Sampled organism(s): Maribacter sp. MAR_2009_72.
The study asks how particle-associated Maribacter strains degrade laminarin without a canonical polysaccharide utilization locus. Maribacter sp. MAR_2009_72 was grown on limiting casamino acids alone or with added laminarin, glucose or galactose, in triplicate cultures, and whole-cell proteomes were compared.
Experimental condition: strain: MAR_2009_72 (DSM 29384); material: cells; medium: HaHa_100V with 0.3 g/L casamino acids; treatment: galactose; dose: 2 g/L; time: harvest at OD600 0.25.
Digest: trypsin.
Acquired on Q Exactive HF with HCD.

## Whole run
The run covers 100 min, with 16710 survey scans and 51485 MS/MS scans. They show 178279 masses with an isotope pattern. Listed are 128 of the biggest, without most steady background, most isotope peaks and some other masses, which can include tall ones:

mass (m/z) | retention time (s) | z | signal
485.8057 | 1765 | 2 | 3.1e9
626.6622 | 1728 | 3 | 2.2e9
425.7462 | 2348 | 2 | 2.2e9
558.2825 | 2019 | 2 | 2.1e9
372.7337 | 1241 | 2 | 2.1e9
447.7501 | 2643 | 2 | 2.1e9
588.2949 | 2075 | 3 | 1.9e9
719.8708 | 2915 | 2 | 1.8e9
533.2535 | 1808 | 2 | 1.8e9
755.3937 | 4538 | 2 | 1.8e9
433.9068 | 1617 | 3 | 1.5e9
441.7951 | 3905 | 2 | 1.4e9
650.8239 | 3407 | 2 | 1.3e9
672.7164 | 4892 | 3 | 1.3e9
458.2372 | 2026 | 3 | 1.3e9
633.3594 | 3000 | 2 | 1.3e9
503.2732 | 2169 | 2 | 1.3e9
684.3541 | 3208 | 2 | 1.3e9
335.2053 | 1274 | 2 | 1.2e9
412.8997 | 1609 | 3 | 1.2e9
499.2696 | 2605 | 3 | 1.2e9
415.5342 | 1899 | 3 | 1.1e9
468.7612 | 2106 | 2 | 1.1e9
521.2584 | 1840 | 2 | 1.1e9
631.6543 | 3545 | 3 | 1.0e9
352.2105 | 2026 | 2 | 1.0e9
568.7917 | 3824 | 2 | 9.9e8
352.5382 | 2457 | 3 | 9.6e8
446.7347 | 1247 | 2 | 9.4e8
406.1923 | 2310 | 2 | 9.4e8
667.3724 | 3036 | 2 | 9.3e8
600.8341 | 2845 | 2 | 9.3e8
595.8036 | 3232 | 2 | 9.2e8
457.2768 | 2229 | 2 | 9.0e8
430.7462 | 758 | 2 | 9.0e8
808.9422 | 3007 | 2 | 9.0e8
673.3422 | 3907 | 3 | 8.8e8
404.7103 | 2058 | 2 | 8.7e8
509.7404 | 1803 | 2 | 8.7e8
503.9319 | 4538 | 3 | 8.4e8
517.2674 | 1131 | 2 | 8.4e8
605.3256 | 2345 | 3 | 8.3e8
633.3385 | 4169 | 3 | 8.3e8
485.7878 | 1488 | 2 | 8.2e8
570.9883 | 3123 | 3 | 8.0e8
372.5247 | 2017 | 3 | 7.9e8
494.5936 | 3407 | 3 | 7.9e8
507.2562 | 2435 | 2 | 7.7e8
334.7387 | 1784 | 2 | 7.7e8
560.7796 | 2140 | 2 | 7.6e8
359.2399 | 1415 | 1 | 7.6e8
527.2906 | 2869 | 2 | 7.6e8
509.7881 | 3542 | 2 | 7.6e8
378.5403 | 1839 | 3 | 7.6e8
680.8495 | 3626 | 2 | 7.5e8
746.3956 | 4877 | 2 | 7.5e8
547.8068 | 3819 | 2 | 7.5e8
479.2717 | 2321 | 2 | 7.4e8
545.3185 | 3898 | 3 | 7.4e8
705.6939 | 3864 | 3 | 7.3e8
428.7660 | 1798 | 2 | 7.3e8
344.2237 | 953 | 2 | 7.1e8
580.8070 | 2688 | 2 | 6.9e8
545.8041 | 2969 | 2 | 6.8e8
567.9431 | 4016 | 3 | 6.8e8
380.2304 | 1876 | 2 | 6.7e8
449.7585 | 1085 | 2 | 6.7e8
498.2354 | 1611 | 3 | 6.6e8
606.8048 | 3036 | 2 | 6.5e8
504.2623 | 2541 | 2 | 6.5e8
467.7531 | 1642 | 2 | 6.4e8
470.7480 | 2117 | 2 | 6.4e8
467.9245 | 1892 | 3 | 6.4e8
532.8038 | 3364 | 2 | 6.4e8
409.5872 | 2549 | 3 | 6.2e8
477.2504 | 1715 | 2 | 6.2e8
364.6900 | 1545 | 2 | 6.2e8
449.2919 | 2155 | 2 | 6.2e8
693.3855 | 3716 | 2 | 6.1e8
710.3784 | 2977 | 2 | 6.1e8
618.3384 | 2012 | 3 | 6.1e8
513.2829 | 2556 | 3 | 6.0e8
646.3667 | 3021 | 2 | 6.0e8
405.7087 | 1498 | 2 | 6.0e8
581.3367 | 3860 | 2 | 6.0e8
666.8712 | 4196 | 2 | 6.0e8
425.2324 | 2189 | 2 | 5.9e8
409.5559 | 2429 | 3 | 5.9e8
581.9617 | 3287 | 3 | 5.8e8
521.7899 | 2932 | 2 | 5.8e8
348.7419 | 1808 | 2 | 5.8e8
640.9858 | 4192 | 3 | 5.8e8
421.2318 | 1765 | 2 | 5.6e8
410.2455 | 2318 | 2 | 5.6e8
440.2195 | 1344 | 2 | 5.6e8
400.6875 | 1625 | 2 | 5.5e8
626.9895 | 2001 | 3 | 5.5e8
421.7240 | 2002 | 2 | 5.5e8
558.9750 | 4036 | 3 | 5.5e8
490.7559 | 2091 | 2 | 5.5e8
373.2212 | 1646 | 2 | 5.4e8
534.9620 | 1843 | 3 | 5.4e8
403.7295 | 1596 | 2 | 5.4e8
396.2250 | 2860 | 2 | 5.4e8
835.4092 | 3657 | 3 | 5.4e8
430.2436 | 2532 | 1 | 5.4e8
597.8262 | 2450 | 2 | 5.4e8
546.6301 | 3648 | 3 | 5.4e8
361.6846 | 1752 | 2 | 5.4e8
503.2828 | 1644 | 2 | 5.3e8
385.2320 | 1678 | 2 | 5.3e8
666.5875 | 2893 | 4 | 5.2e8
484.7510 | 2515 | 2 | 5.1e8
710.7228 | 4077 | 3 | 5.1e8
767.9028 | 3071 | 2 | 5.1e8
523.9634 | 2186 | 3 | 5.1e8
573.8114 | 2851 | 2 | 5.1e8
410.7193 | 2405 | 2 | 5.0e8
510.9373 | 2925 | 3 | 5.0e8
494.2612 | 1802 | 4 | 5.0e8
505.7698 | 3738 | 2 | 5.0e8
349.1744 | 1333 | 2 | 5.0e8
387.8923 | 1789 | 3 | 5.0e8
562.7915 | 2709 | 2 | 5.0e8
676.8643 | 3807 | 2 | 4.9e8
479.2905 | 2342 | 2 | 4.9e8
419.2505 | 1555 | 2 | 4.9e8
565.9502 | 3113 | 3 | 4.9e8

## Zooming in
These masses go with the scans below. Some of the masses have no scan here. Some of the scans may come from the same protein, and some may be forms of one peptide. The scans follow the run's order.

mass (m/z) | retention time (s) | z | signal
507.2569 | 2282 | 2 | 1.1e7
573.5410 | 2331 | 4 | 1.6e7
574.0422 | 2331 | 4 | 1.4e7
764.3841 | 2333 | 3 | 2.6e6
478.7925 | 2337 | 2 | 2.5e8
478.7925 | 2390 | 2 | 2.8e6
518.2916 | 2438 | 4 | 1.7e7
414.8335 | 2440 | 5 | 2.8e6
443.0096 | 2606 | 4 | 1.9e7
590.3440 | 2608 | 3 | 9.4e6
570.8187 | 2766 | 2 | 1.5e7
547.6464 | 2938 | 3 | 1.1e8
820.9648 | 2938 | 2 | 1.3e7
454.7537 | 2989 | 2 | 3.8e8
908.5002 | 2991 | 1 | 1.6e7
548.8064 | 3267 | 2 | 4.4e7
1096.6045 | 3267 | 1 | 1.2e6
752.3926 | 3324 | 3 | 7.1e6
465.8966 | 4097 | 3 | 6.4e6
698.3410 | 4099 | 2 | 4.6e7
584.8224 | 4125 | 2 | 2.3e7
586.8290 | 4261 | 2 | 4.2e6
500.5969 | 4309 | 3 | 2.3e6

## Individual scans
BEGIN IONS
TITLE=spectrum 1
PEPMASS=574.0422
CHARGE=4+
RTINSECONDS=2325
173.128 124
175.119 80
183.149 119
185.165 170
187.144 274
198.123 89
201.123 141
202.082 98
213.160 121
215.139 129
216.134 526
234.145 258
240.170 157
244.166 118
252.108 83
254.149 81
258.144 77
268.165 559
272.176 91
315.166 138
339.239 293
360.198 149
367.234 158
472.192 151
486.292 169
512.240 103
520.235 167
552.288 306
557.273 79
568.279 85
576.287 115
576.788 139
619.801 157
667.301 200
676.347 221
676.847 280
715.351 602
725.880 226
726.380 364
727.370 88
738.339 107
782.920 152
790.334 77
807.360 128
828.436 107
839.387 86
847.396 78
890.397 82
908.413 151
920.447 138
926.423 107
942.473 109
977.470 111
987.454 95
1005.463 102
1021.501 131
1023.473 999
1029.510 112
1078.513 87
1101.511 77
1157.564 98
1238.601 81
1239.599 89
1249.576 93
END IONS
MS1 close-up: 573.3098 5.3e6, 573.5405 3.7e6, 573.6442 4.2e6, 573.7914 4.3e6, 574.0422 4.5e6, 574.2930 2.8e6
Possible identities:
#1 ITGVDREYSIGASNIYGHNPK with an M+2 precursor, good
What each peak is: a2+ at 187.144, b2+ at 215.139, y2+ at 244.166, b3-H2O+ at 254.149, y5+ at 552.288, y6+ at 715.351, y7+ at 828.436, y8+ at 942.473, b9+ at 1021.501, y9+ at 1029.510, y11+ at 1157.564

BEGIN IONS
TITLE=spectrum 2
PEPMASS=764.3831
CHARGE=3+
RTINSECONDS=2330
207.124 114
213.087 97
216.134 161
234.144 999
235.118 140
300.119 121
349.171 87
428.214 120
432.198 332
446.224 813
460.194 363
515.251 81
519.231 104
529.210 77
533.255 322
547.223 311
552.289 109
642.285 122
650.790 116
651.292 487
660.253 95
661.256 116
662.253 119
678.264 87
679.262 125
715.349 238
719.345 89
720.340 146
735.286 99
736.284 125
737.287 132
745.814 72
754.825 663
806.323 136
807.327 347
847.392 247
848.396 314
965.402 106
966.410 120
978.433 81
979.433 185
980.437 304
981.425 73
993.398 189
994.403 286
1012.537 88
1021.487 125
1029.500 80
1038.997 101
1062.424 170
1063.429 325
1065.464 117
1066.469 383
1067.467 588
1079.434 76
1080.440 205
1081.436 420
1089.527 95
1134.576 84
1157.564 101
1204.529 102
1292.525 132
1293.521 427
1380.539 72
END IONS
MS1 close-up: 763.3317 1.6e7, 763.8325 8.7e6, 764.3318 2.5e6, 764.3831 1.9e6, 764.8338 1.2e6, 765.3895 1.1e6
Possible identities:
#1 ITGVDREYSIGASNIYGHNPK, good
What each peak is: y9++ at 515.251, y5+ at 552.289, y6+ at 715.349, b9+ at 1021.487, y9+ at 1029.500, y19++ at 1038.997, y20++ at 1089.527, b10+ at 1134.576, y11+ at 1157.564

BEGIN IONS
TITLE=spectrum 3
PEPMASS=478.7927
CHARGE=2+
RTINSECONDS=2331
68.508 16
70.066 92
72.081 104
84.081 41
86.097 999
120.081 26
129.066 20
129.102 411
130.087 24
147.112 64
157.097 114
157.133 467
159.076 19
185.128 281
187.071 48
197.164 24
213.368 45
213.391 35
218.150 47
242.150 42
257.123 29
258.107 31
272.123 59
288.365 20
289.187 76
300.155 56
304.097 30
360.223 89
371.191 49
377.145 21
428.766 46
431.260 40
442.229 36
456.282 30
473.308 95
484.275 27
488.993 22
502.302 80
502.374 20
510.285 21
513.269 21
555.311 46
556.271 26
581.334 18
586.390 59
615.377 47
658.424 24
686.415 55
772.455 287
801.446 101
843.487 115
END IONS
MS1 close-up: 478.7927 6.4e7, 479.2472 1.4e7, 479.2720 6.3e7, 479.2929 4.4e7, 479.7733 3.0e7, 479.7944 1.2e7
Possible identities:
#1 LAGEILAAAK, firm
Source protein: Small ribosomal subunit protein uS7 (rpsG, A0A1H4N8S9, Maribacter dokdonensis)
What each peak is: imm K-NH3 at 84.081, imm L/I at 86.097, internal AG at 129.066, y1-H2O+ at 129.102, y1-NH3+ at 130.087, y1+ at 147.112, a2+ at 157.133, internal GE-CO at 159.076, b2+ at 185.128, internal GE at 187.071, y2+ at 218.150, b3+ at 242.150, internal AGE at 258.107, y3+ at 289.187, internal GEI at 300.155, y4+ at 360.223, b4+ at 371.191, y5-NH3+ at 456.282, y5+ at 473.308, b5+ at 484.275, y6+ at 586.390, y8+ at 772.455, y9+ at 843.487
Probable co-eluting peptide: GVDALANAVK (2+), giving b2+ at 157.097, b3+ at 272.123, y4+ at 431.260, y6+ at 615.377, y7+ at 686.415, y8+ at 801.446

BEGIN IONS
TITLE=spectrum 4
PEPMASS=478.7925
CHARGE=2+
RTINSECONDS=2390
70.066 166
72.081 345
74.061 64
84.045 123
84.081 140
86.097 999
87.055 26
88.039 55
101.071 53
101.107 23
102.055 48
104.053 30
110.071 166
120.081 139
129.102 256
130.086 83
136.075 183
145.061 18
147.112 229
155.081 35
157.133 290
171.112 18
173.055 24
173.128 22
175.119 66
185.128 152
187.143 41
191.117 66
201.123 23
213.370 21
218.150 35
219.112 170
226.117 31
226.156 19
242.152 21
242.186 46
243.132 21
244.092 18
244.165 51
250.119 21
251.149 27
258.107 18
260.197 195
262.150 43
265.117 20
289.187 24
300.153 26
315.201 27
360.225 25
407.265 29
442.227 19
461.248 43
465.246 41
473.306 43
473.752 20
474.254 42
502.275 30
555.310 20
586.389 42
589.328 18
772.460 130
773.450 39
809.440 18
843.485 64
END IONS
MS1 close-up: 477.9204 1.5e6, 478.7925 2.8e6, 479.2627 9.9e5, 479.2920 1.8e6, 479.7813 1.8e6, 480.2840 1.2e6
The same precursor as scan 3. The peaks in common include that scan's y1+, y2+, y3+, y4+, y5+, y6+, y8+ and y9+.
Possible identities:
#1 LAGEILAAAK, firm
Source protein: Small ribosomal subunit protein uS7 (rpsG, A0A1H4N8S9, Maribacter dokdonensis)
What each peak is: imm E-H2O at 84.045, imm K-NH3 at 84.081, imm L/I at 86.097, imm K at 101.107, imm E at 102.055, y1-H2O+ at 129.102, y1-NH3+ at 130.086, y1+ at 147.112, a2+ at 157.133, b2+ at 185.128, y2-NH3+ at 201.123, y2+ at 218.150, b3+ at 242.152, internal EI at 243.132, internal AGE at 258.107, y3+ at 289.187, internal GEI at 300.153, y4+ at 360.225, y5+ at 473.306, y6+ at 586.389, y8+ at 772.460, y9+ at 843.485

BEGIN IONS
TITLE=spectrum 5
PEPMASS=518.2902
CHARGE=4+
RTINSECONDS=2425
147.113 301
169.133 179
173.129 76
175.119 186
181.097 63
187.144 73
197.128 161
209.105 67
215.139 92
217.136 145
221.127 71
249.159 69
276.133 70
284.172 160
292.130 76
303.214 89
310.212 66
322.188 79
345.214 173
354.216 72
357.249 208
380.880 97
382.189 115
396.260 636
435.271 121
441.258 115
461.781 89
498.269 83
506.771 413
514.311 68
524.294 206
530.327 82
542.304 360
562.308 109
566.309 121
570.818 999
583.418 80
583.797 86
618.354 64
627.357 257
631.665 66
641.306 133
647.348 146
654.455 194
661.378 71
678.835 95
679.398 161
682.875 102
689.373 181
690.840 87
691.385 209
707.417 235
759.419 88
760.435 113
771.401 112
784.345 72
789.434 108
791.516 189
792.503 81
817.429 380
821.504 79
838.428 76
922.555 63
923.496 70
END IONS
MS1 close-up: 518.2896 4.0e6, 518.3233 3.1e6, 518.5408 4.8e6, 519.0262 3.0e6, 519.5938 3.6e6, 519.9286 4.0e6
Possible identities:
#1 RVGGATFQIPMQIRPDRK, good
Source protein: Small ribosomal subunit protein uS7 (rpsG, A0A1H4N8S9, Maribacter dokdonensis)
What each peak is: y1+ at 147.113, y2+ at 303.214, y9+++ at 380.880, b5+ at 441.258, y4-NH3+ at 498.269, a6+ at 514.311, b6-H2O+ at 524.294, b6+ at 542.304, y9-NH3++ at 562.308, y9++ at 570.818, y10-H2O++ at 618.354, y10++ at 627.357, a7+ at 661.378, y11-NH3++ at 682.875, b7+ at 689.373, y11++ at 691.385, a8+ at 789.434, b8+ at 817.429

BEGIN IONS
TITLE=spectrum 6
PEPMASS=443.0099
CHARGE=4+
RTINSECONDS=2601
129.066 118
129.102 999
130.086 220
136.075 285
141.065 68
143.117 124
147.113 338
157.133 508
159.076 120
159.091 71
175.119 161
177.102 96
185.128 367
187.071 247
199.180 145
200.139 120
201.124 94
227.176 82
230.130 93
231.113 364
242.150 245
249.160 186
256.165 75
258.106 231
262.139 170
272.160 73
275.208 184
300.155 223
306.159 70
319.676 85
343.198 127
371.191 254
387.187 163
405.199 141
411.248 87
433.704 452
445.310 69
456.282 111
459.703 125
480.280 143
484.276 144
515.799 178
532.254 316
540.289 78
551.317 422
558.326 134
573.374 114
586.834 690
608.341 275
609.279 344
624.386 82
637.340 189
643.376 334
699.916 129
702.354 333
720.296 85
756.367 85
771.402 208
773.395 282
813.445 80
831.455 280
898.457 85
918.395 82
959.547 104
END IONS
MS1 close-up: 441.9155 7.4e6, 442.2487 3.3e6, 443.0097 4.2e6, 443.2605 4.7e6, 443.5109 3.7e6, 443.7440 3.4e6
Relative to scan 3, this peptide measures about 812.44 Da heavier. Shared peaks include that scan's b2+, b3+, b4+, b5+ and y1+.
Possible identities:
#1 LAGEILAAAKEEGAAVKK, firm
Source protein: Small ribosomal subunit protein uS7 (rpsG, A0A1H4N8S9, Maribacter dokdonensis)
What each peak is: y1-H2O+ at 129.102, y1-NH3+ at 130.086, y1+ at 147.113, a2+ at 157.133, b2+ at 185.128, b3+ at 242.150, internal LAA at 256.165, internal AGE at 258.106, y2+ at 275.208, internal GEI at 300.155, y7-NH3++ at 343.198, b4+ at 371.191, internal KEE at 387.187, y4+ at 445.310, a5+ at 456.282, y9++ at 480.280, b5+ at 484.276, y10++ at 515.799, y11++ at 551.317, y6+ at 573.374, y12++ at 586.834, y13++ at 643.376, y14++ at 699.916, y8-H2O+ at 813.445, y8+ at 831.455, y9+ at 959.547

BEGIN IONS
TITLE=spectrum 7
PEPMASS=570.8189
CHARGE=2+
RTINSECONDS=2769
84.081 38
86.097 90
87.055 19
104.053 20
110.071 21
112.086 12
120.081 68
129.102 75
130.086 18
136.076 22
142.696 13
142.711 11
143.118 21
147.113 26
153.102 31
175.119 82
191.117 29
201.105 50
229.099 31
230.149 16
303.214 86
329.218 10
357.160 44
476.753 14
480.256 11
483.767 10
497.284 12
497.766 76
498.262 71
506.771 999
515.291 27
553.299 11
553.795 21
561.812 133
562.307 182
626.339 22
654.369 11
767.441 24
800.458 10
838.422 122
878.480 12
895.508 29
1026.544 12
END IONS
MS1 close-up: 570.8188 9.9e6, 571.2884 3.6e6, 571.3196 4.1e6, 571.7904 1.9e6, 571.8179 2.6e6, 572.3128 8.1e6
Possible identities:
#1 PMQIRPDRK, firm
Source protein: Small ribosomal subunit protein uS7 (rpsG, A0A1H4N8S9, Maribacter dokdonensis)
What each peak is: imm K-NH3 at 84.081, imm L/I at 86.097, imm M at 104.053, imm R-NH3 at 112.086, y1-H2O+ at 129.102, y1-NH3+ at 130.086, y1+ at 147.113, a2+ at 201.105, b2+ at 229.099, y2+ at 303.214, b3+ at 357.160, y4-H2O+ at 497.284, b8++ at 497.766, y4-NH3+ at 498.262, y4+ at 515.291, precursor-H2O++ at 561.812, precursor-NH3++ at 562.307, b5+ at 626.339, y5-NH3+ at 654.369, y6-NH3+ at 767.441, b7+ at 838.422, y7-NH3+ at 895.508, y8-NH3+ at 1026.544

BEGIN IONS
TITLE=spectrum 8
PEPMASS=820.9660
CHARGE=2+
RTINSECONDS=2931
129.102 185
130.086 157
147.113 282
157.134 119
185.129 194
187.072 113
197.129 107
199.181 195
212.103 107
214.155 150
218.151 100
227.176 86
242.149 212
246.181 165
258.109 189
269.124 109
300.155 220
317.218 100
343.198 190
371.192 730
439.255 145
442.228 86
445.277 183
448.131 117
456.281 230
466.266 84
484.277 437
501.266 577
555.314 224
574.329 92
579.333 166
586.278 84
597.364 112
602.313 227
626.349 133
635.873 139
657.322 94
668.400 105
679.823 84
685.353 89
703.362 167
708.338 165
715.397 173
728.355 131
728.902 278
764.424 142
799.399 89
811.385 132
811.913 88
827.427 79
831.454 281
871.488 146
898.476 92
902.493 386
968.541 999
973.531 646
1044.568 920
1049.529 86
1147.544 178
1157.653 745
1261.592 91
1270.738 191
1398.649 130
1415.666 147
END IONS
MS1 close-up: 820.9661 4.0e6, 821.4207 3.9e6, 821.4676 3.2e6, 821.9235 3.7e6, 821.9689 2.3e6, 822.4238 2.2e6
Relative to scan 6, the neutral mass is about 128.09 Da lighter. The peaks in common include that scan's b2+, b3+, b4+, b5+ and y1+. Shifted by that mass, divided by the ion's charge: that scan's y4+ to 317.218 (y3+ here), y6+ to 445.277 (y5+ here), y8+ to 703.362 (y7+ here), y9+ to 831.454 (y8+ here), y13++ to 579.333 (y12++ here).
Possible identities:
#1 LAGEILAAAKEEGAAVK, firm
Source protein: Small ribosomal subunit protein uS7 (rpsG, A0A1H4N8S9, Maribacter dokdonensis)
What each peak is: y1-H2O+ at 129.102, y1-NH3+ at 130.086, y1+ at 147.113, a2+ at 157.134, b2+ at 185.129, internal GE at 187.072, internal IL-CO at 199.181, a3+ at 214.155, internal IL at 227.176, b3+ at 242.149, y2+ at 246.181, internal AGE at 258.109, internal GEI at 300.155, y3+ at 317.218, a4+ at 343.198, b4+ at 371.192, y5+ at 445.277, a5+ at 456.281, b5-H2O+ at 466.266, b5+ at 484.277, y12++ at 579.333, b6+ at 597.364, y13++ at 635.873, b7+ at 668.400, y7-H2O+ at 685.353, y7+ at 703.362, y15++ at 728.902, y16++ at 764.424, y8+ at 831.454, y9+ at 902.493, y10+ at 973.531, y11+ at 1044.568, y12+ at 1157.653, y13+ at 1270.738

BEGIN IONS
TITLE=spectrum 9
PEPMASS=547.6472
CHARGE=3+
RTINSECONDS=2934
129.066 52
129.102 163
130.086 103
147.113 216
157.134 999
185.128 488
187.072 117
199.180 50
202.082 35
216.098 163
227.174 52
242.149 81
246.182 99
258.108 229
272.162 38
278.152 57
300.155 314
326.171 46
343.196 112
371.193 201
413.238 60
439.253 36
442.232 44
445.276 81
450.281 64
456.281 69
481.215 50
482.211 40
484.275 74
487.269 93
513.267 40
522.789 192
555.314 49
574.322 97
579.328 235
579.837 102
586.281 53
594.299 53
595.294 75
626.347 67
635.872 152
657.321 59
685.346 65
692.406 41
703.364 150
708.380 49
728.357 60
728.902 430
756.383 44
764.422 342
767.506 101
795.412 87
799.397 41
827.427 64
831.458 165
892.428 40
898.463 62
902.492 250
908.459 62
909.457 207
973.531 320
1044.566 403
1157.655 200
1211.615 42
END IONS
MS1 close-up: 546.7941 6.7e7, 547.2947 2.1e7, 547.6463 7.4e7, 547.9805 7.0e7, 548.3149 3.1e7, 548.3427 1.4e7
Same neutral mass as scan 8, in a different charge state and at about the same time. Shared peaks include that scan's y9+, y10+, y11+, y12+, y12++, y13++, y15++ and y16++.
Possible identities:
#1 LAGEILAAAKEEGAAVK, firm
Source protein: Small ribosomal subunit protein uS7 (rpsG, A0A1H4N8S9, Maribacter dokdonensis)
What each peak is: internal AG at 129.066, y1-H2O+ at 129.102, y1-NH3+ at 130.086, y1+ at 147.113, a2+ at 157.134, b2+ at 185.128, internal GE at 187.072, internal IL-CO at 199.180, internal IL at 227.174, b3+ at 242.149, y2+ at 246.182, internal AGE at 258.108, internal GEI at 300.155, a4+ at 343.196, b4+ at 371.193, internal GEIL at 413.238, y5+ at 445.276, a5+ at 456.281, b5+ at 484.275, y10++ at 487.269, y11++ at 522.789, y6+ at 574.322, y12++ at 579.328, y13++ at 635.872, y7-H2O+ at 685.346, y7+ at 703.364, y15++ at 728.902, y16++ at 764.422, y8+ at 831.458, y9+ at 902.492, y10+ at 973.531, y11+ at 1044.566, y12+ at 1157.655

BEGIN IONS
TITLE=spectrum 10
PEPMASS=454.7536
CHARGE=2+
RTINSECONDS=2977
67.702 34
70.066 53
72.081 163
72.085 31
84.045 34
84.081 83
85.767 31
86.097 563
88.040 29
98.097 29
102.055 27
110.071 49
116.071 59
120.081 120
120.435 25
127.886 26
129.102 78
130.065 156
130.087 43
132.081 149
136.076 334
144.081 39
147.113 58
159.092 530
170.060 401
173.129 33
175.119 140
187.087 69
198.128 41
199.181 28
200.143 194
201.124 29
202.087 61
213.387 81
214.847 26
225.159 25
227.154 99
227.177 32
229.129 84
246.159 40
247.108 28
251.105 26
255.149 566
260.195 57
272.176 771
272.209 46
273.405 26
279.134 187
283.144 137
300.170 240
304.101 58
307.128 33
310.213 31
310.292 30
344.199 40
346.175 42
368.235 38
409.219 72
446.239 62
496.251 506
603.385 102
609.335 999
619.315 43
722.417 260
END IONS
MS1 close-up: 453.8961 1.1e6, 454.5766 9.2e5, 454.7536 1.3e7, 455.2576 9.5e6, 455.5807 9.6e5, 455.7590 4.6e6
Possible identities:
#1 WLISYAR, firm
Source protein: Small ribosomal subunit protein uS7 (rpsG, A0A1H4N8S9, Maribacter dokdonensis)
What each peak is: imm L/I at 86.097, imm Y at 136.076, imm W at 159.092, internal IS-CO at 173.129, y1+ at 175.119, internal LI-CO at 199.181, internal IS at 201.124, internal LI at 227.177, y2-NH3+ at 229.129, y2+ at 246.159, internal SY at 251.105, a2+ at 272.176, b2+ at 300.170, y3+ at 409.219, precursor-NH3++ at 446.239, y4+ at 496.251, y5+ at 609.335, y6+ at 722.417

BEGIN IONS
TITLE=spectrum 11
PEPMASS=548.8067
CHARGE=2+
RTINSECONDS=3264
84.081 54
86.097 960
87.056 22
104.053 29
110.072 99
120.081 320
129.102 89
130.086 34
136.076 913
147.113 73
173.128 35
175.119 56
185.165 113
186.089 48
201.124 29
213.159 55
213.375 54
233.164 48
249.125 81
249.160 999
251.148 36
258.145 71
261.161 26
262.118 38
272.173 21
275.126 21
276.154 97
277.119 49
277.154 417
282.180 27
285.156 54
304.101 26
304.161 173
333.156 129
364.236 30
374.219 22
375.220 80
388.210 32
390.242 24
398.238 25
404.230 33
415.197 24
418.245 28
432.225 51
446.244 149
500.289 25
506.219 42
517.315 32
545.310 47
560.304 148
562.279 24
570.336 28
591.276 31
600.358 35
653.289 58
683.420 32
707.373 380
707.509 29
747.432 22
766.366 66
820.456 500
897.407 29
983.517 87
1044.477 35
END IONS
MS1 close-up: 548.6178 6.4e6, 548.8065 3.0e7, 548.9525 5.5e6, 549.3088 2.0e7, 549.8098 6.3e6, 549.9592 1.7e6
Possible identities:
#1 LYLFNAVEK, firm
What each peak is: imm K-NH3 at 84.081, imm L/I at 86.097, imm N at 87.056, imm F at 120.081, y1-H2O+ at 129.102, y1-NH3+ at 130.086, imm Y at 136.076, y1+ at 147.113, internal NA at 186.089, internal LF-CO at 233.164, a2+ at 249.160, y2-H2O+ at 258.145, internal LF at 261.161, internal FN at 262.118, y2+ at 276.154, b2+ at 277.154, internal NAV at 285.156, internal FNA at 333.156, y3+ at 375.220, b3+ at 390.242, internal FNAV at 432.225, y5+ at 560.304, y6+ at 707.373, y7+ at 820.456, y8+ at 983.517
Probable co-eluting peptide: VLIHHFMLFSDER (3+), giving y1+ at 175.119, b2+ at 213.159, y2+ at 304.161, y4+ at 506.219, b5+ at 600.358, y5+ at 653.289, b6+ at 747.432, y7+ at 897.407, y8+ at 1044.477

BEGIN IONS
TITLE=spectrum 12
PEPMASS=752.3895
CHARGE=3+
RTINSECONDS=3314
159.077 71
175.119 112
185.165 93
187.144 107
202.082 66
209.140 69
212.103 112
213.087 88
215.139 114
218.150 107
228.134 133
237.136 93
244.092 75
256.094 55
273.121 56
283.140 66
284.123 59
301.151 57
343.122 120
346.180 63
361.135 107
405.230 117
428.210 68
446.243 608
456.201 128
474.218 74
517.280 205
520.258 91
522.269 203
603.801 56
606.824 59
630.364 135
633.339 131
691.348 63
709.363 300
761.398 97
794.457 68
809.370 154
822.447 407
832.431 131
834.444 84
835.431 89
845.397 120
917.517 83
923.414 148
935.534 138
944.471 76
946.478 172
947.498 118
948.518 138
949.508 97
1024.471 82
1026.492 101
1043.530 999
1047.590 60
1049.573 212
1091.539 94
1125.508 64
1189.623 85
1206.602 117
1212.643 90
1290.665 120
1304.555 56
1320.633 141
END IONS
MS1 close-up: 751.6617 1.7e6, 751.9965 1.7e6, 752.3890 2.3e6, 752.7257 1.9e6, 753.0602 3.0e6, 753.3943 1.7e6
Possible identities:
#1 HVLNTSGIINYPNAQLDMVR, firm
What each peak is: y1+ at 175.119, a2+ at 209.140, internal PN at 212.103, internal LN at 228.134, b2+ at 237.136, internal PNA at 283.140, b7-H2O++ at 346.180, y3+ at 405.230, y4+ at 520.258, y9++ at 522.269, y10++ at 603.801, b11++ at 606.824, y5+ at 633.339, b7-H2O+ at 691.348, b7+ at 709.363, y6+ at 761.398, a8+ at 794.457, b8+ at 822.447, y7+ at 832.431, b9-H2O+ at 917.517, b9+ at 935.534, y17-H2O++ at 944.471, y8+ at 946.478, y9+ at 1043.530, b10+ at 1049.573, y10+ at 1206.602, b11+ at 1212.643, y11+ at 1320.633

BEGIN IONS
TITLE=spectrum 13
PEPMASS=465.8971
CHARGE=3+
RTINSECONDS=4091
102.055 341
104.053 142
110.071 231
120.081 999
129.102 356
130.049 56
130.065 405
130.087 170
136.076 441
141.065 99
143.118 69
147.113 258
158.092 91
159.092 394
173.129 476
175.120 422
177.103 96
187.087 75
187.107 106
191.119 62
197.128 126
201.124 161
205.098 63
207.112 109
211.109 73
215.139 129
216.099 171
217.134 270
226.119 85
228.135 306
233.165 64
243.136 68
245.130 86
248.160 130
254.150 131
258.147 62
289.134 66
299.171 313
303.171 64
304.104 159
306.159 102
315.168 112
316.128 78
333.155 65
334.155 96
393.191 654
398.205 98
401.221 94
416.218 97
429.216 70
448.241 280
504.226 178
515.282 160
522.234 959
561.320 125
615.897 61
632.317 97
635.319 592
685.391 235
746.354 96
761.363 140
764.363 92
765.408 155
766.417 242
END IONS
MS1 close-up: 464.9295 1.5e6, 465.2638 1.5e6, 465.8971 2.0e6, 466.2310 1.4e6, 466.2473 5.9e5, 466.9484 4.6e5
Possible identities:
#1 LNAFWELESMR, firm
What each peak is: imm E at 102.055, imm M at 104.053, imm F at 120.081, y1-NH3+ at 158.092, imm W at 159.092, y1+ at 175.120, b2-NH3+ at 211.109, internal EL-CO at 215.139, b2+ at 228.135, internal EL at 243.136, y2-NH3+ at 289.134, b3+ at 299.171, y2+ at 306.159, internal WE at 316.128, internal NAF at 333.155, internal FW at 334.155, y3+ at 393.191, b4-NH3+ at 429.216, y4-H2O+ at 504.226, y4+ at 522.234, b5+ at 632.317, y5+ at 635.319, y6-H2O+ at 746.354, b6+ at 761.363, y6+ at 764.363

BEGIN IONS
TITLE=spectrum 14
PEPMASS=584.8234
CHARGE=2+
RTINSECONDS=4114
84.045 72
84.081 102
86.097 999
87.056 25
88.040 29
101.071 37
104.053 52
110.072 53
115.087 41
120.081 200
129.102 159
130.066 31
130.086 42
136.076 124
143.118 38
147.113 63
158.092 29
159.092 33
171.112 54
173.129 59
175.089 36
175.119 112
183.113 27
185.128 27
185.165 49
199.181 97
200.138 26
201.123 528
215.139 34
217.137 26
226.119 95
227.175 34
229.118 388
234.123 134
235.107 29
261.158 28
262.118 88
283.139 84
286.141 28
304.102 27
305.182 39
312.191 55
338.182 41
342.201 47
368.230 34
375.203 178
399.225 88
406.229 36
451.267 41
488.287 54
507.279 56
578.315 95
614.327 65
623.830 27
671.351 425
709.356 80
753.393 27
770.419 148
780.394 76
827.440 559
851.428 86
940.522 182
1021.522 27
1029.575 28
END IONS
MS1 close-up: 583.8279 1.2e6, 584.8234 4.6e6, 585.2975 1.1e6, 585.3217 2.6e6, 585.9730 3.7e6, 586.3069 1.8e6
Possible identities:
#1 DLLGVGYLYR, firm
What each peak is: imm L/I at 86.097, a1+ at 88.040, imm Y at 136.076, internal LG-CO at 143.118, y1-NH3+ at 158.092, internal LG at 171.112, y1+ at 175.119, internal LL-CO at 199.181, a2+ at 201.123, internal LL at 227.175, b2+ at 229.118, y2+ at 338.182, b3+ at 342.201, b4+ at 399.225, y3+ at 451.267, y4+ at 614.327, y5+ at 671.351, y6-NH3+ at 753.393, y6+ at 770.419, y7+ at 827.440, y8+ at 940.522

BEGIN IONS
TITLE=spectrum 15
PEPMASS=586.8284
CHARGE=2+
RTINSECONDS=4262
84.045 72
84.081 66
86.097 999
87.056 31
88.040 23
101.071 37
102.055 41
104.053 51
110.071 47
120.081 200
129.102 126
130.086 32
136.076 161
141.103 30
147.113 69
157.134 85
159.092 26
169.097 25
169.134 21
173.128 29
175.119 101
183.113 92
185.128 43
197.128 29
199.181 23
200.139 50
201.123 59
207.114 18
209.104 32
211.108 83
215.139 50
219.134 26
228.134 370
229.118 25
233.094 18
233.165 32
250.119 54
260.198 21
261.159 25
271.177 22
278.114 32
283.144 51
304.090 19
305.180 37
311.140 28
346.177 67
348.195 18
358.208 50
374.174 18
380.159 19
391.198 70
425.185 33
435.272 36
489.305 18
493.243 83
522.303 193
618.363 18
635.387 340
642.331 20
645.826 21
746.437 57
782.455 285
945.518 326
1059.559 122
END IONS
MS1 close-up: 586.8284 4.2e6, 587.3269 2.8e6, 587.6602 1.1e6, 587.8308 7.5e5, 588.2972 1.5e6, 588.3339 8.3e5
Possible identities:
#1 INYFLSFIR, firm
What each peak is: imm L/I at 86.097, imm N at 87.056, imm F at 120.081, imm Y at 136.076, internal LS-CO at 173.128, y1+ at 175.119, internal LS-H2O at 183.113, a2+ at 200.139, internal LS at 201.123, b2-NH3+ at 211.108, b2+ at 228.134, internal FL-CO at 233.165, internal NY-CO at 250.119, internal FL at 261.159, y2-NH3+ at 271.177, internal NY at 278.114, internal YF-CO at 283.144, internal YF at 311.140, b3-NH3+ at 374.174, b3+ at 391.198, internal NYF at 425.185, y3+ at 435.272, y4+ at 522.303, y5-NH3+ at 618.363, y5+ at 635.387, y6+ at 782.455, y7+ at 945.518, y8+ at 1059.559

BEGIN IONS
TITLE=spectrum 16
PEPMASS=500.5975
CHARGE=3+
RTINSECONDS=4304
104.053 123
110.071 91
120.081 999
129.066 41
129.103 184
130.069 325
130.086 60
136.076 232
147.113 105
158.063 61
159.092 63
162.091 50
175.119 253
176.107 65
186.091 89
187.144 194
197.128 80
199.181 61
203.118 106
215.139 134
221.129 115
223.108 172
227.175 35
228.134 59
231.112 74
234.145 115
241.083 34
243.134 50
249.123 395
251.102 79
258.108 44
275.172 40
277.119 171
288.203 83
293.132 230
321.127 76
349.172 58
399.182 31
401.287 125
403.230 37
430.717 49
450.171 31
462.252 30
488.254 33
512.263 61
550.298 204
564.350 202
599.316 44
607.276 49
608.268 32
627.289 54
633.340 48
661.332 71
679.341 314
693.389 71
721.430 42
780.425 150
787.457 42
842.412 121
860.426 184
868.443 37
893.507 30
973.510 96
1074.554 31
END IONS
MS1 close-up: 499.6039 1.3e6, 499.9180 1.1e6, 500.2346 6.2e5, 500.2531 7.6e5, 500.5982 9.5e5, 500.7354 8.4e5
Possible identities:
#1 SYVQELSEYLIR, firm
Source protein: histidine kinase (V1I91_20865, A0ABU7J1B3, Maribacter cobaltidurans)
What each peak is: imm Y at 136.076, y1+ at 175.119, a2+ at 223.108, b2+ at 251.102, y2+ at 288.203, y3+ at 401.287, y4+ at 564.350, b5+ at 607.276, y5+ at 693.389, y6+ at 780.425, y7+ at 893.507

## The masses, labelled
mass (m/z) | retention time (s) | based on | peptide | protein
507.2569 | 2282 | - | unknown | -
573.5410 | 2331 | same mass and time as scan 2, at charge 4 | ITGVDREYSIGASNIYGHNPK | -
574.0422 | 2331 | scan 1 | ITGVDREYSIGASNIYGHNPK with an M+2 precursor | -
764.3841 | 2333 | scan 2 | ITGVDREYSIGASNIYGHNPK | -
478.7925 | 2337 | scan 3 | LAGEILAAAK | rpsG
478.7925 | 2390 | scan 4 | LAGEILAAAK | rpsG
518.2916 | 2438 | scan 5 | RVGGATFQIPMQIRPDRK | rpsG
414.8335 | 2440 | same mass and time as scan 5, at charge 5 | RVGGATFQIPMQIRPDRK | rpsG
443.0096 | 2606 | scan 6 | LAGEILAAAKEEGAAVKK | rpsG
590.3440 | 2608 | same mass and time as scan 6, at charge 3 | LAGEILAAAKEEGAAVKK | rpsG
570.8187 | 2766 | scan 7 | PMQIRPDRK | rpsG
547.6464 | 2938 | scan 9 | LAGEILAAAKEEGAAVK | rpsG
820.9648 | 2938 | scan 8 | LAGEILAAAKEEGAAVK | rpsG
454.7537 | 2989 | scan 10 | WLISYAR | rpsG
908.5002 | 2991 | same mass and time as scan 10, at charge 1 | WLISYAR | rpsG
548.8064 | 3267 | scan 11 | LYLFNAVEK | -
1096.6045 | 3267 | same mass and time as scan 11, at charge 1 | LYLFNAVEK | -
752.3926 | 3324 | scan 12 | HVLNTSGIINYPNAQLDMVR | -
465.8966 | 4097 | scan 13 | LNAFWELESMR | -
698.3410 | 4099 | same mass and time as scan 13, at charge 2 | LNAFWELESMR | -
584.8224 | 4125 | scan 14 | DLLGVGYLYR | -
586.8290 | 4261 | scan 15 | INYFLSFIR | -
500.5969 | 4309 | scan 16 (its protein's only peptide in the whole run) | SYVQELSEYLIR | histidine kinase (A0ABU7J1B3) (rests on one peptide)

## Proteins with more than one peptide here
- Scans 3, 4, 5, 6, 7, 8, 9 and 10: 6 peptides of Small ribosomal subunit protein uS7 (rpsG, A0A1H4N8S9, Maribacter dokdonensis). These scans cover residues 81-98, 105-111 and 122-139 of its 158 residues.